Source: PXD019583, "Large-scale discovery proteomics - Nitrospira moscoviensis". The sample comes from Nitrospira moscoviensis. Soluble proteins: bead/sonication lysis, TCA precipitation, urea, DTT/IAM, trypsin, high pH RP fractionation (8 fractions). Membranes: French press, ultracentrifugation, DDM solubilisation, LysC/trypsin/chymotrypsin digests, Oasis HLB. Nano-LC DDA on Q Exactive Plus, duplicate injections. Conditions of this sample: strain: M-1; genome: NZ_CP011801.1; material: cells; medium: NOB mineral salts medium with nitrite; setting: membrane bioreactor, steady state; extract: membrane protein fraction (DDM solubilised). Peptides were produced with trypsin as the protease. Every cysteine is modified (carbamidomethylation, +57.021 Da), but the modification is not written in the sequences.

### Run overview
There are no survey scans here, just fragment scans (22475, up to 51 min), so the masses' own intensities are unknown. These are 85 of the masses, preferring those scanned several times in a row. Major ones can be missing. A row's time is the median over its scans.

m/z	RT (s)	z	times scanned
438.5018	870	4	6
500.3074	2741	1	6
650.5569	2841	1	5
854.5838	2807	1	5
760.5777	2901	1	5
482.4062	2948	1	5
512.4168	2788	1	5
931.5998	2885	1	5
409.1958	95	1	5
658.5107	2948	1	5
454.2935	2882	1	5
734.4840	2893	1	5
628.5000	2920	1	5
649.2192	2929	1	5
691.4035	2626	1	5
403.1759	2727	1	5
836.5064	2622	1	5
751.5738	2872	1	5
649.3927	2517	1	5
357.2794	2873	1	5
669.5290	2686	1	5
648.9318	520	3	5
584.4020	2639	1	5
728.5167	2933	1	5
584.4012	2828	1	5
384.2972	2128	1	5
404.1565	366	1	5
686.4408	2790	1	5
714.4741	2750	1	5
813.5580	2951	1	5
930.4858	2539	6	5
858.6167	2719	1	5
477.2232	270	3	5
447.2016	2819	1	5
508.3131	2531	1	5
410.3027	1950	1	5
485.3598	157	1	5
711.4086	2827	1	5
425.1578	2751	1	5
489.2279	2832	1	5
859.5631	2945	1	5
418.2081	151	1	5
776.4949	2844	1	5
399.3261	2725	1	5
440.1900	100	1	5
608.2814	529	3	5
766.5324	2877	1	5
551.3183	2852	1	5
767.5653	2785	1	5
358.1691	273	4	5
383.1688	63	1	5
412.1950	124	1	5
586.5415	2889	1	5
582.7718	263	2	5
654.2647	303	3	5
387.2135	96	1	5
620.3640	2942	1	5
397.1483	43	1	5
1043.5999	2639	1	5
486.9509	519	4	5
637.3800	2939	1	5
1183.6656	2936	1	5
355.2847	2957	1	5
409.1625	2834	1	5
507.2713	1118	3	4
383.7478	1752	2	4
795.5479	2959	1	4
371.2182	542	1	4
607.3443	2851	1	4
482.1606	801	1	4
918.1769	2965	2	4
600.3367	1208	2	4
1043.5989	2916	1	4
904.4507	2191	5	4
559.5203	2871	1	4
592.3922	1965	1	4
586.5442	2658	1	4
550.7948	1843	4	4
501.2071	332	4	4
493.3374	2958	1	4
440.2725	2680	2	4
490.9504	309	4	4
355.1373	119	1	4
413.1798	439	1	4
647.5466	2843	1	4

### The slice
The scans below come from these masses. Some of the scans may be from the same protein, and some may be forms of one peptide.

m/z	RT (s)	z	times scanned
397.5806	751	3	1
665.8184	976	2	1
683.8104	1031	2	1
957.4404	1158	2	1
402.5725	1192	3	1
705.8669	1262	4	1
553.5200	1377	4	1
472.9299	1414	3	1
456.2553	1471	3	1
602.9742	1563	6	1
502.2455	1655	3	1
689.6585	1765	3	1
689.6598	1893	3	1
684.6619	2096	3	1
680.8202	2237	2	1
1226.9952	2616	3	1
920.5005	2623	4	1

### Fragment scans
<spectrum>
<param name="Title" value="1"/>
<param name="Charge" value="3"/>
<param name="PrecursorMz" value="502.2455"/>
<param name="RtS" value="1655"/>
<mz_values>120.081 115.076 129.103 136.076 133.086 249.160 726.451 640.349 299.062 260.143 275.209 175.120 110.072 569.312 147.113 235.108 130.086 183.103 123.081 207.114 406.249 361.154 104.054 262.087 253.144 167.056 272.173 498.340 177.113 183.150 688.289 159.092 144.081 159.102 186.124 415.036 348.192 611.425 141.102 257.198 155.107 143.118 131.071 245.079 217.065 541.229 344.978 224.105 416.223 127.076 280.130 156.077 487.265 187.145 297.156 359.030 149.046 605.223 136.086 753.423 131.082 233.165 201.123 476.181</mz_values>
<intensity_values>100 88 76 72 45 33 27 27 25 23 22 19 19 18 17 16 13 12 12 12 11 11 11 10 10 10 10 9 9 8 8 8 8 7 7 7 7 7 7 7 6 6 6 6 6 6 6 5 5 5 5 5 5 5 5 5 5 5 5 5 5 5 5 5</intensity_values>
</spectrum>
Ion assignments: [(104.054, "imm(M)"), (120.081, "imm(F)"), (129.103, "y1-H2O"), (130.086, "y1-NH3"), (136.076, "imm(Y)"), (147.113, "y1"), (257.198, "y2-H2O"), (262.087, "b2"), (275.209, "y2"), (297.156, "b3-CH4SO"), (348.192, "LAY internal"), (361.154, "b3"), (406.249, "y3"), (476.181, "b4"), (541.229, "b5-CH4SO"), (569.312, "y4"), (605.223, "b5"), (640.349, "y5")]
Top candidate: M[+15.9949]NVDEFLAYMKK
Reliability: almost certain
Protein: ATP citrate lyase, alpha subunit (aclA, A0A0K2G940)

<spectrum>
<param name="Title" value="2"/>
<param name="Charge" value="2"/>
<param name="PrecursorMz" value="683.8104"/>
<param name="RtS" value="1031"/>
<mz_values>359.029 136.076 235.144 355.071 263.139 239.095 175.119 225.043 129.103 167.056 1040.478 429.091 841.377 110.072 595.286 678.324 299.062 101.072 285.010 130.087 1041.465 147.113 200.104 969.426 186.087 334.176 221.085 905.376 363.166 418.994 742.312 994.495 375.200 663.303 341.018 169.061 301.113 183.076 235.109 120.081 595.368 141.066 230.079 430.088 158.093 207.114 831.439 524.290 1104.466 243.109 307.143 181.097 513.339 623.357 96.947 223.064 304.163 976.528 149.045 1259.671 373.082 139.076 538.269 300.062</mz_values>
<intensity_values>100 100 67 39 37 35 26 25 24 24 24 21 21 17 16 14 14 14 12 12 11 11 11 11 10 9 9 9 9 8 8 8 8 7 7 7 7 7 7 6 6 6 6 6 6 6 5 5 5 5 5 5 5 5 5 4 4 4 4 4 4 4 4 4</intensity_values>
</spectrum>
Ion assignments: [(101.072, "imm(Q)"), (136.076, "imm(Y)"), (158.093, "y1-NH3"), (175.119, "y1"), (235.144, "a2"), (263.139, "b2"), (304.163, "y2"), (334.176, "b3"), (363.166, "YAQ internal"), (375.200, "y3"), (538.269, "y4"), (595.286, "y5"), (678.324, "y6-CH4SO"), (742.312, "y6"), (905.376, "y7"), (1040.478, "y9-CH4SO"), (1104.466, "y9")]
Top candidate: VYAQYM[+15.9949]GYAER
Reliability: almost certain
Protein: Adenylosuccinate synthetase (purA, A0A0K2GHK8)

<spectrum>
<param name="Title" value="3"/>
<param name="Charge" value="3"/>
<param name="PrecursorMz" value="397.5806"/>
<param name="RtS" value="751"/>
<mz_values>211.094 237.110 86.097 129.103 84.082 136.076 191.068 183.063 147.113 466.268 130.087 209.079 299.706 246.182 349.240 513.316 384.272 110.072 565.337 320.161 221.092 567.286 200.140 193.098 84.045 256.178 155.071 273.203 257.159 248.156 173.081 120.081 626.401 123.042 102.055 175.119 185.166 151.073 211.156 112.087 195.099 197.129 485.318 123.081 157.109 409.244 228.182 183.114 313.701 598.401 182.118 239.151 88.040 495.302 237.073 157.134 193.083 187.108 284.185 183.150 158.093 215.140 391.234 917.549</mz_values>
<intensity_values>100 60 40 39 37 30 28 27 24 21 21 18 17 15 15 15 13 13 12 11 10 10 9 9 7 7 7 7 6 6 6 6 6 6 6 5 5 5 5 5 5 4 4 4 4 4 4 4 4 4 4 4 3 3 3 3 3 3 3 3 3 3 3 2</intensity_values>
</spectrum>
Ion assignments: [(84.045, "imm(E-H2O)"), (84.082, "imm(K-NH3)"), (86.097, "imm(L/I)"), (102.055, "imm(E)"), (112.087, "imm(R-NH3)"), (129.103, "y1-H2O"), (130.087, "y1-NH3"), (136.076, "imm(Y)"), (147.113, "y1"), (228.182, "a2"), (239.151, "b2-NH3"), (246.182, "y2"), (248.156, "b4-H2O++"), (256.178, "b2"), (257.159, "b4++"), (313.701, "b5++"), (320.161, "VGY internal"), (384.272, "b3"), (391.234, "y3-H2O"), (409.244, "y3"), (466.268, "y4"), (485.318, "a4"), (495.302, "b4-H2O"), (513.316, "b4"), (565.337, "y5"), (598.401, "a5"), (626.401, "b5"), (917.549, "y8-H2O")]
Top candidate: RVKELVGYVK
Reliability: almost certain
Protein: ATP citrate lyase, alpha subunit (aclA, A0A0K2G940)

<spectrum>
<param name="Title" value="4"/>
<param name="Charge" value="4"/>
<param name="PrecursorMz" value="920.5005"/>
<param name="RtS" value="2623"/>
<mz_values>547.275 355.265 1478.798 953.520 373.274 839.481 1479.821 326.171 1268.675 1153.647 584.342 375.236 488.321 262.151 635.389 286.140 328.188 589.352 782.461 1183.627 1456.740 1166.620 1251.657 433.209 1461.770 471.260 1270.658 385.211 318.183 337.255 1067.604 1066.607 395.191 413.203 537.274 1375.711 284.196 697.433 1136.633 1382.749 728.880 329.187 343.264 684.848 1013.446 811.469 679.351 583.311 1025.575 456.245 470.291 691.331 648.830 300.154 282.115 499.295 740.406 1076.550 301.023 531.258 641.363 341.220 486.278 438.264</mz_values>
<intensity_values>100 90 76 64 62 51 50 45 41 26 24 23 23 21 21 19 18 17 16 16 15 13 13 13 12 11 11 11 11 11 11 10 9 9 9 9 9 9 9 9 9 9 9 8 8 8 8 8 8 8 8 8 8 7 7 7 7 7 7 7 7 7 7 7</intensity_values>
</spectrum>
Ion assignments: [(262.151, "y2"), (284.196, "AVL internal"), (286.140, "DLG internal"), (318.183, "LGF internal"), (326.171, "PID internal"), (328.188, "LVD internal"), (341.220, "NLI internal"), (375.236, "y3"), (385.211, "VDLG internal"), (413.203, "PIDS internal"), (433.209, "DLGF internal"), (456.245, "DNLI internal"), (471.260, "b4"), (488.321, "y4"), (583.311, "b11-H2O++"), (584.342, "b5"), (635.389, "y5"), (648.830, "b12-H2O++"), (684.848, "b13-NH3++"), (697.433, "b6"), (728.880, "b14++"), (782.461, "y6"), (811.469, "b7"), (839.481, "y7"), (953.520, "y8"), (1025.575, "b9"), (1066.607, "y9"), (1067.604, "y9 isotope"), (1153.647, "y10"), (1166.620, "b11-NH3"), (1183.627, "b11"), (1251.657, "y11-NH3"), (1268.675, "y11"), (1375.711, "y26-H2O++"), (1456.740, "b14"), (1461.770, "y13-NH3"), (1478.798, "y13")]
Top candidate: KDNLILNVDGTMAAVLVDLGFPIDSLNGFFILSR selected as M+1
Reliability: almost certain
Protein: ATP citrate lyase, alpha subunit (aclA, A0A0K2G940)

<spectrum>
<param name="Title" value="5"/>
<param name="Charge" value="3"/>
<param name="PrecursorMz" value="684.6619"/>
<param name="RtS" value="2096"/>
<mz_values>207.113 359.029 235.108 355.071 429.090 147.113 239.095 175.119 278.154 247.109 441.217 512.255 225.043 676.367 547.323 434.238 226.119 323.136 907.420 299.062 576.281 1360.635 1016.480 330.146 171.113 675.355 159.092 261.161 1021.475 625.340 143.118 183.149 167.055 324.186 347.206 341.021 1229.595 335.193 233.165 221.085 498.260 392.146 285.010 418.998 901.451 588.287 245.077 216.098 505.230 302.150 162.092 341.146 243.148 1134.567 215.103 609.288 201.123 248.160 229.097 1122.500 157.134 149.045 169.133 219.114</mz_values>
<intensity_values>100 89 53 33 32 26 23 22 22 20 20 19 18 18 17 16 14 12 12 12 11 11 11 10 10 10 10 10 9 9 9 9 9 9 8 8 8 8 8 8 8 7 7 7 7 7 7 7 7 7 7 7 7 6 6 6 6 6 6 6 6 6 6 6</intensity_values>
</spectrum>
Ion assignments: [(147.113, "y1"), (207.113, "a2"), (235.108, "b2"), (278.154, "y2"), (392.146, "DEF internal"), (441.217, "y3"), (505.230, "DEFL internal"), (512.255, "y4"), (625.340, "y5"), (901.451, "y7"), (1016.480, "y8"), (1229.595, "y10"), (1360.635, "y11")]
Top candidate: YAVDNKMNVDEFLAYMK selected as M+1
Reliability: almost certain
Protein: ATP citrate lyase, alpha subunit (aclA, A0A0K2G940)

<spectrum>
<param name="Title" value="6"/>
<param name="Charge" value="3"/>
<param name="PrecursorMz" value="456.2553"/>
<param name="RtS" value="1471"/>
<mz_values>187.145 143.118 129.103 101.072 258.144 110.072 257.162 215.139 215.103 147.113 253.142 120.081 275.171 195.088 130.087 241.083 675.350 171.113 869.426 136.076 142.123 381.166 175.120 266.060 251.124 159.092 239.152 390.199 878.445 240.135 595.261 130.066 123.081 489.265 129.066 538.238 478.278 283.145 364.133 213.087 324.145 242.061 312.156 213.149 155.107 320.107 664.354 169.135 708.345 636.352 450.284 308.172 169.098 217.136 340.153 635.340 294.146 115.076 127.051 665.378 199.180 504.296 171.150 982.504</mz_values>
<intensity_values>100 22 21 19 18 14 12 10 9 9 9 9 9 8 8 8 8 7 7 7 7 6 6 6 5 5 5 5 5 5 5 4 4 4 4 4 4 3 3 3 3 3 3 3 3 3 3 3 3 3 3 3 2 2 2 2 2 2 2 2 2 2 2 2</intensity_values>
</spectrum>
Ion assignments: [(101.072, "imm(Q)"), (110.072, "imm(H)"), (129.103, "y1-H2O"), (130.087, "y1-NH3"), (143.118, "IG-CO internal"), (147.113, "y1"), (159.092, "imm(W)"), (171.113, "IG internal"), (187.145, "a2"), (195.088, "GH internal"), (215.103, "VD internal"), (215.139, "b2"), (257.162, "y2-H2O"), (258.144, "y2-NH3"), (275.171, "y2"), (308.172, "IGH internal"), (324.145, "HW internal"), (381.166, "GHW internal"), (390.199, "y3"), (489.265, "y4"), (538.238, "HWVD internal"), (675.350, "y5"), (869.426, "y7"), (982.504, "y8")]
Top candidate: TIGLIGHWVDQK
Reliability: almost certain
Protein: ATP citrate lyase, alpha subunit (aclA, A0A0K2G940)

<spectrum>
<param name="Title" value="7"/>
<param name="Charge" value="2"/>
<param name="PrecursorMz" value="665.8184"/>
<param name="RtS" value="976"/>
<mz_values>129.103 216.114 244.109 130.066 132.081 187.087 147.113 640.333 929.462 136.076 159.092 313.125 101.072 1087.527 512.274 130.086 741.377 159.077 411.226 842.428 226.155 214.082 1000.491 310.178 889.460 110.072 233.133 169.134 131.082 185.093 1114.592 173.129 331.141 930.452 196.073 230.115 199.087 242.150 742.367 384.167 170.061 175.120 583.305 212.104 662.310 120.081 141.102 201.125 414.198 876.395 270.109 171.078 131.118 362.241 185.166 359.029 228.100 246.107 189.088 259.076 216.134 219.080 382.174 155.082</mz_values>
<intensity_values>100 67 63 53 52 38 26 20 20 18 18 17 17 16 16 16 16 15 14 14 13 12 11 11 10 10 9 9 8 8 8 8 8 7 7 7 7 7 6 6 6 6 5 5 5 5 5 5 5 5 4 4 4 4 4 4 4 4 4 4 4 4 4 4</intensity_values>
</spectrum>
Ion assignments: [(129.103, "y1-H2O"), (130.086, "y1-NH3"), (131.082, "SA-CO internal"), (136.076, "imm(Y)"), (147.113, "y1"), (159.077, "SA internal"), (159.092, "imm(W)"), (171.078, "ST-H2O internal"), (189.088, "ST internal"), (212.104, "TGA-H2O internal"), (216.114, "a2"), (228.100, "SAS-H2O internal"), (230.115, "TGA internal"), (244.109, "b2"), (246.107, "SAS internal"), (310.178, "y2"), (313.125, "b3-H2O"), (331.141, "b3"), (384.167, "b4-H2O"), (411.226, "y3"), (512.274, "y4"), (583.305, "y5"), (640.333, "y6"), (741.377, "y7"), (842.428, "y8"), (929.462, "y9"), (1000.491, "y10"), (1087.527, "y11")]
Top candidate: GWSASTTGATTYK
Reliability: almost certain
Protein: Adenylosuccinate synthetase (purA, A0A0K2GHK8)

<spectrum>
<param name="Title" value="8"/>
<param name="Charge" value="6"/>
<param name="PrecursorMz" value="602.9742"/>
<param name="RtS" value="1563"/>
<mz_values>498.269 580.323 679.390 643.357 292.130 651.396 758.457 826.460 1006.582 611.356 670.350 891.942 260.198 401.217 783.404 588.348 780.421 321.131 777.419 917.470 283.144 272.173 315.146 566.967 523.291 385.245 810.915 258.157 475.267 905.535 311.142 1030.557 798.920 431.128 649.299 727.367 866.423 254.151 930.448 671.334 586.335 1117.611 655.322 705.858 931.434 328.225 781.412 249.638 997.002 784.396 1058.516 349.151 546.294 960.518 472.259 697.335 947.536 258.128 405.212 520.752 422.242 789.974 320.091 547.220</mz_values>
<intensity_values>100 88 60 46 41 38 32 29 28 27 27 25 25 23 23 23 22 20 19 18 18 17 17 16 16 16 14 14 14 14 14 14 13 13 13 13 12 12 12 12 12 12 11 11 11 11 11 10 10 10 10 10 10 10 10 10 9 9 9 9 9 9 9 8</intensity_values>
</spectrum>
Ion assignments: no assignments
Top candidate: no peptide assigned

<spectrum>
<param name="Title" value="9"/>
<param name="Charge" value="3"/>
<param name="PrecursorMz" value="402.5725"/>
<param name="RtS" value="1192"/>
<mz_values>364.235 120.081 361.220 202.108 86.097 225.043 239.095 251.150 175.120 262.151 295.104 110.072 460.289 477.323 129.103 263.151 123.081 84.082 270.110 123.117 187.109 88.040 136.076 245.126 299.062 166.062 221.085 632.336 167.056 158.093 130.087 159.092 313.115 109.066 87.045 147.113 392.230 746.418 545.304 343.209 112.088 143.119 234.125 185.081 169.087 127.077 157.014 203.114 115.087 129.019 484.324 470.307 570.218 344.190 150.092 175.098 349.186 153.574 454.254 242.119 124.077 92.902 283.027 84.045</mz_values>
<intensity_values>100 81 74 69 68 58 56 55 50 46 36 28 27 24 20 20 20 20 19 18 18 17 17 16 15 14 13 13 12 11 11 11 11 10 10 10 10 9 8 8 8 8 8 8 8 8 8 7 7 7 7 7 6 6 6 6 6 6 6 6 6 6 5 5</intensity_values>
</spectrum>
Ion assignments: [(86.097, "imm(L/I)"), (88.040, "imm(D)"), (110.072, "imm(H)"), (112.088, "imm(R-NH3)"), (158.093, "y1-NH3"), (175.120, "y1"), (187.109, "VS internal"), (245.126, "y2-NH3"), (251.150, "b2"), (262.151, "y2"), (270.110, "PGD internal"), (343.209, "y3-H2O"), (344.190, "y3-NH3"), (361.220, "y3"), (364.235, "b3"), (460.289, "y4"), (477.323, "b4"), (632.336, "y6"), (746.418, "b7")]
Top candidate: IHLLPGDVVSR
Reliability: almost certain
Protein: DNA mismatch repair protein MutL (mutL, A0A0K2GGW3)

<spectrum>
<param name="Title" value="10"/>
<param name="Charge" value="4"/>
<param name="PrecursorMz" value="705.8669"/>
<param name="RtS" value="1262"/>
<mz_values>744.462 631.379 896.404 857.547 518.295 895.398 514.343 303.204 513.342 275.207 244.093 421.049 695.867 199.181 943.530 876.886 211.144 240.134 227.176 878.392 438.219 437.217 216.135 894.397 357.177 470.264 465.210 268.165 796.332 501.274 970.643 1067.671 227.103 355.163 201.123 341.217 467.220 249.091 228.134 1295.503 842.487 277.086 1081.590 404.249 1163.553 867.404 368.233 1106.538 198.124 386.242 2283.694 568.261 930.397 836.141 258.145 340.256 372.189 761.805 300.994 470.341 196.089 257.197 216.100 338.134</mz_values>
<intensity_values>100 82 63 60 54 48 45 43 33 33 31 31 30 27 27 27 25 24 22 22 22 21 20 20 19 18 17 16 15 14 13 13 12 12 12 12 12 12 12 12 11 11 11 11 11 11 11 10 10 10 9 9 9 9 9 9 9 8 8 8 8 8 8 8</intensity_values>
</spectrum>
Ion assignments: no assignments
Top candidate: not identified

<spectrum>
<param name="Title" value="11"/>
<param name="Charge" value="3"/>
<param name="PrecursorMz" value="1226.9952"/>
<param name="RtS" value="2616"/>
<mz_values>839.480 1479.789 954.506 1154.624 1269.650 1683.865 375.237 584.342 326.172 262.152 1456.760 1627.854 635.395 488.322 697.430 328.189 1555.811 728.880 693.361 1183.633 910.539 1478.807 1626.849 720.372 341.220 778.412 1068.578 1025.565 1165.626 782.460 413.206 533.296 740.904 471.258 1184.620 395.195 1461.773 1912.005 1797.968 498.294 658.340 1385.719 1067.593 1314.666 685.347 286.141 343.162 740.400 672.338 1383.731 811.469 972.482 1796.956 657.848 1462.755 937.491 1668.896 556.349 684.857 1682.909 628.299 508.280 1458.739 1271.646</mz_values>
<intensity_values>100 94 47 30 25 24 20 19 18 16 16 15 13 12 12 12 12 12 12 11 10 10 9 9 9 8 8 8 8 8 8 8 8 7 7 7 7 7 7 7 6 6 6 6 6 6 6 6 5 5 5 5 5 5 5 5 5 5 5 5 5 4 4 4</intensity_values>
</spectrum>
Ion assignments: [(262.152, "y2"), (286.141, "DLG internal"), (326.172, "PID internal"), (328.189, "LVD internal"), (341.220, "NLI internal"), (343.162, "DNL internal"), (375.237, "y3"), (413.206, "PIDS internal"), (471.258, "b4"), (488.322, "y4"), (556.349, "a5"), (584.342, "b5"), (635.395, "y5"), (657.848, "b12++"), (684.857, "b13-NH3++"), (693.361, "b13++"), (697.430, "b6"), (720.372, "b14-NH3++"), (728.880, "b14++"), (740.400, "y13++"), (740.904, "y13++ isotope"), (778.412, "b15++"), (782.460, "y6"), (811.469, "b7"), (839.480, "y7"), (910.539, "b8"), (937.491, "y8-NH3"), (954.506, "y8"), (1025.565, "b9"), (1067.593, "y9"), (1154.624, "y10"), (1165.626, "b11-H2O"), (1183.633, "b11"), (1269.650, "y11"), (1314.666, "b12"), (1385.719, "b13"), (1456.760, "b14"), (1461.773, "y13-H2O"), (1462.755, "y13-NH3"), (1479.789, "y13"), (1555.811, "b15"), (1626.849, "y14"), (1627.854, "y14 isotope"), (1668.896, "b16"), (1683.865, "y15"), (1796.956, "y16"), (1797.968, "y16 isotope"), (1912.005, "y17")]
Top candidate: KDNLILNVDGTMAAVLVDLGFPIDSLN[+0.9840]GFFILSR
Reliability: almost certain
Protein: ATP citrate lyase, alpha subunit (aclA, A0A0K2G940)

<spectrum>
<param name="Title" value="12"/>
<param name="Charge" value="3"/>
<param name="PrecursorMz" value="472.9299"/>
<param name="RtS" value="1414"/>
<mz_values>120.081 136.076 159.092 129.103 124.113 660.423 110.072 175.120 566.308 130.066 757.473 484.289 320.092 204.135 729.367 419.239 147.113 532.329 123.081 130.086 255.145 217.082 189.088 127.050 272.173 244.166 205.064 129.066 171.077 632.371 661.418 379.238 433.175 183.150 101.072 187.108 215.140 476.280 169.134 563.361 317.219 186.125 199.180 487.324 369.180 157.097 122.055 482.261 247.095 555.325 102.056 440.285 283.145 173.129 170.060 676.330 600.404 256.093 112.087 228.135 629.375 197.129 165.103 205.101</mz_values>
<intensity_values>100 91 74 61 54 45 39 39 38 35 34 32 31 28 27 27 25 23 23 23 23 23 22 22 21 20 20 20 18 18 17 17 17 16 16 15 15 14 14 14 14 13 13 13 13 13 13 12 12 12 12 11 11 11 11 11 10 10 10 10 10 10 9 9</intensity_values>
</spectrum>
Ion assignments: [(112.087, "imm(R-NH3)"), (120.081, "imm(F)"), (129.103, "y1-H2O"), (130.086, "y1-NH3"), (147.113, "y1"), (205.064, "b2"), (256.093, "b3-CH4SO"), (320.092, "b3"), (369.180, "b4-CH4SO"), (379.238, "y6++"), (433.175, "b4"), (482.261, "b5-CH4SO"), (484.289, "y8-NH3++"), (563.361, "y4"), (660.423, "y5"), (757.473, "y6")]
Top candidate: M[+15.9949]GDLLNPPLFRK
Reliability: almost certain
Protein: Adenylosuccinate synthetase (purA, A0A0K2GHK8)

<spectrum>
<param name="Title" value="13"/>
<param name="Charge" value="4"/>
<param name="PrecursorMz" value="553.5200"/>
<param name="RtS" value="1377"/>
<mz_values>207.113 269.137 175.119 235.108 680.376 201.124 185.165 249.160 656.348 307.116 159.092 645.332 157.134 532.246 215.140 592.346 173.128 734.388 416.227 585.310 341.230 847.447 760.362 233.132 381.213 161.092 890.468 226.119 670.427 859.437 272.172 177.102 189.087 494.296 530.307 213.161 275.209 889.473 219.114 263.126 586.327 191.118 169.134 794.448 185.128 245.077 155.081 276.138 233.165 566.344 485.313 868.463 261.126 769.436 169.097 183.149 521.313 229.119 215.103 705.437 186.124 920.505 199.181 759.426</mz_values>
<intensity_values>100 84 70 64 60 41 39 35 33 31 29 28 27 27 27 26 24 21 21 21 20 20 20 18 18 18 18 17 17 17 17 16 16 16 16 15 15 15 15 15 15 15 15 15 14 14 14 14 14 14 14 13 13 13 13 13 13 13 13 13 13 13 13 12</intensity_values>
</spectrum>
Ion assignments: [(207.113, "a2"), (235.108, "b2"), (275.209, "y2"), (521.313, "y4-CH4SO"), (585.310, "y4"), (592.346, "y5-CH4SO"), (656.348, "y5"), (705.437, "y6-CH4SO"), (769.436, "y6")]
Top candidate: YAVDNKM[+15.9949]NVDEFLAYM[+15.9949]KK
Reliability: highly likely
Protein: ATP citrate lyase, alpha subunit (aclA, A0A0K2G940)

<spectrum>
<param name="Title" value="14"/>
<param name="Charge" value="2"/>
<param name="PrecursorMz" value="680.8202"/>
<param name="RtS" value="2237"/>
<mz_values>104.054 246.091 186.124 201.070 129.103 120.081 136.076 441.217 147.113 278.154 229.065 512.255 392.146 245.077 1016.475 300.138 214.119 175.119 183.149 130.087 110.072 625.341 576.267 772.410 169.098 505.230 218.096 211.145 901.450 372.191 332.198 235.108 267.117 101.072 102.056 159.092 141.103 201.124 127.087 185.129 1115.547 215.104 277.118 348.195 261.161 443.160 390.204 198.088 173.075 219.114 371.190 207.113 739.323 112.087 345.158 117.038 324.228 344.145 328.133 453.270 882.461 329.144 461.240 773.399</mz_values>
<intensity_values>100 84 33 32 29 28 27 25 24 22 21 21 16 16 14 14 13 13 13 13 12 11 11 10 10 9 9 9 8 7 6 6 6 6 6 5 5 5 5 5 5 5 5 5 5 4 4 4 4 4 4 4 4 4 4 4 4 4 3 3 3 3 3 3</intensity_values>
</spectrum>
Ion assignments: [(102.056, "imm(E)"), (104.054, "imm(M)"), (120.081, "imm(F)"), (129.103, "y1-H2O"), (130.087, "y1-NH3"), (136.076, "imm(Y)"), (147.113, "y1"), (185.129, "LA internal"), (186.124, "NV-CO internal"), (207.113, "AY-CO internal"), (214.119, "NV internal"), (215.104, "VD internal"), (218.096, "a2"), (229.065, "b2-NH3"), (235.108, "AY internal"), (245.077, "DE internal"), (246.091, "b2"), (261.161, "FL internal"), (277.118, "EF internal"), (278.154, "y2"), (328.133, "b3-NH3"), (329.144, "NVD internal"), (332.198, "FLA internal"), (344.145, "VDE internal"), (345.158, "b3"), (348.195, "LAY internal"), (372.191, "EFL-H2O internal"), (390.204, "EFL internal"), (392.146, "DEF internal"), (441.217, "y3"), (443.160, "b4-NH3"), (461.240, "EFLA internal"), (505.230, "DEFL internal"), (512.255, "y4"), (625.341, "y5"), (772.410, "y6"), (901.450, "y7"), (1016.475, "y8"), (1115.547, "y9")]
Top candidate: MNVDEFLAYMK
Reliability: almost certain
Protein: ATP citrate lyase, alpha subunit (aclA, A0A0K2G940)

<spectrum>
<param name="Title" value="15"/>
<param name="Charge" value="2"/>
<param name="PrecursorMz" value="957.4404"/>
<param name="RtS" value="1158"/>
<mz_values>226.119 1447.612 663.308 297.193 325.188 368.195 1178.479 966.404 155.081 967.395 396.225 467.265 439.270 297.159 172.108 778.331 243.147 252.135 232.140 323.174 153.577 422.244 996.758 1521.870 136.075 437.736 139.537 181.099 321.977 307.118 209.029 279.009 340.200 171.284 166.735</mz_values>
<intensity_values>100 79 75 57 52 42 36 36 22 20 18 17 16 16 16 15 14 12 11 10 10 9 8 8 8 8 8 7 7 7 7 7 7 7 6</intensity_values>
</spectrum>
Ion assignments: no assignments
Top candidate: not identified

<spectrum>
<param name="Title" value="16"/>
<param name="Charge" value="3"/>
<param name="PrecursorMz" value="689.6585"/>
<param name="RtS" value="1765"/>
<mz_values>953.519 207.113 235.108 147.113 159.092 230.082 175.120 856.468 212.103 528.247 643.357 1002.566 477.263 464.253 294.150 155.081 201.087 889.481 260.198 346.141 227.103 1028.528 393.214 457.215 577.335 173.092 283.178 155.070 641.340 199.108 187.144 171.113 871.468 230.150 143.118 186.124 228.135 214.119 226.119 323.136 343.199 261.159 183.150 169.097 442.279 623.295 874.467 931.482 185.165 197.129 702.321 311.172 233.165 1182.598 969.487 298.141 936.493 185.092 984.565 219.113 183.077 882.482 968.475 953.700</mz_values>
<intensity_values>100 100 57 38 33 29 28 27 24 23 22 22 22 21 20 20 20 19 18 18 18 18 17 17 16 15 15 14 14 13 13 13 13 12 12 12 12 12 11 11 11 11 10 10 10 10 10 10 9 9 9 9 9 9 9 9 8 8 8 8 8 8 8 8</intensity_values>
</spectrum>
Ion assignments: [(147.113, "y1"), (207.113, "a2"), (230.150, "y2-CH4SO"), (235.108, "b2"), (294.150, "y2"), (393.214, "y3-CH4SO"), (457.215, "y3"), (464.253, "y4-CH4SO"), (528.247, "y4"), (577.335, "y5-CH4SO"), (623.295, "y10++"), (641.340, "y5"), (968.475, "y8-CH4SO")]
Top candidate: YAVDNKMNVDEFLAYM[+15.9949]K
Reliability: highly likely
Protein: ATP citrate lyase, alpha subunit (aclA, A0A0K2G940)

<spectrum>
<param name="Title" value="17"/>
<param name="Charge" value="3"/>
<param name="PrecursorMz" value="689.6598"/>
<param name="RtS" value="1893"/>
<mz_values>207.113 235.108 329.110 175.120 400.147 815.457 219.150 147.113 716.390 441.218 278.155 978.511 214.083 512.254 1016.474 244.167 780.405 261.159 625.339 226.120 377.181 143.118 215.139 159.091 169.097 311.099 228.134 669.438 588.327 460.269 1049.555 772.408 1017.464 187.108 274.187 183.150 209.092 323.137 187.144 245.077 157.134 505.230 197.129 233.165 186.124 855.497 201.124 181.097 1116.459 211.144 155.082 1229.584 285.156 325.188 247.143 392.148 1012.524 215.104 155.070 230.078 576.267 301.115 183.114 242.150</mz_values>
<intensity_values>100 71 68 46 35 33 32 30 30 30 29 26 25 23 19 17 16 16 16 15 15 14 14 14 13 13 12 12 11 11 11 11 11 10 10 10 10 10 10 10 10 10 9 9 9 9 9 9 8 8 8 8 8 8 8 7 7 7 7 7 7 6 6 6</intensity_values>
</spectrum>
Relative to scan 13, this peptide measures about 144.09 Da lighter. Shared peaks include scan 13's b2. Moved by the same mass: that scan's y4 to 441.218 (y3 here), y5 to 512.254 (y4 here), y6 to 625.339 (y5 here).
Ion assignments: [(147.113, "y1"), (207.113, "a2"), (235.108, "b2"), (278.155, "y2"), (392.148, "DEF internal"), (441.218, "y3"), (505.230, "DEFL internal"), (512.254, "y4"), (625.339, "y5"), (772.408, "y6"), (1016.474, "y8"), (1229.584, "y10")]
Top candidate: YAVDNKM[+15.9949]NVDEFLAYMK
Reliability: almost certain
Protein: ATP citrate lyase, alpha subunit (aclA, A0A0K2G940)

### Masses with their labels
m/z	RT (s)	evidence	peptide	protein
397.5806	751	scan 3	RVKELVGYVK	aclA
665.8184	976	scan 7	GWSASTTGATTYK	purA
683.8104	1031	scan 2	VYAQYM[+15.9949]GYAER	purA
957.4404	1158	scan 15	unknown	-
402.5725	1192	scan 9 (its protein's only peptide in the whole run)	IHLLPGDVVSR	mutL (rests on one peptide)
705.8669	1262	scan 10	unknown	-
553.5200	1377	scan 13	YAVDNKM[+15.9949]NVDEFLAYM[+15.9949]KK	aclA
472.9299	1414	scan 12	M[+15.9949]GDLLNPPLFRK	purA
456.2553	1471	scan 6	TIGLIGHWVDQK	aclA
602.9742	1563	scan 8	unknown	-
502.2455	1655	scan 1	M[+15.9949]NVDEFLAYMKK	aclA
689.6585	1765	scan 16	YAVDNKMNVDEFLAYM[+15.9949]K	aclA
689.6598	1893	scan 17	YAVDNKM[+15.9949]NVDEFLAYMK	aclA
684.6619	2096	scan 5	YAVDNKMNVDEFLAYMK selected as M+1	aclA
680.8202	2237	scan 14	MNVDEFLAYMK	aclA
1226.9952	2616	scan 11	KDNLILNVDGTMAAVLVDLGFPIDSLN[+0.9840]GFFILSR	aclA
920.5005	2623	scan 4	KDNLILNVDGTMAAVLVDLGFPIDSLNGFFILSR selected as M+1	aclA

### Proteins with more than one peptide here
- Scans 1, 3, 4, 5, 6, 11, 13, 14, 16 and 17: 7 peptides of ATP citrate lyase, alpha subunit (aclA, A0A0K2G940). These scans cover residues 463-480, 501-510 and 533-578 of its 606 residues.
- Scans 2, 7 and 12: 3 peptides of Adenylosuccinate synthetase (purA, A0A0K2GHK8). These scans cover residues 148-159, 186-196 and 376-388 of its 438 residues.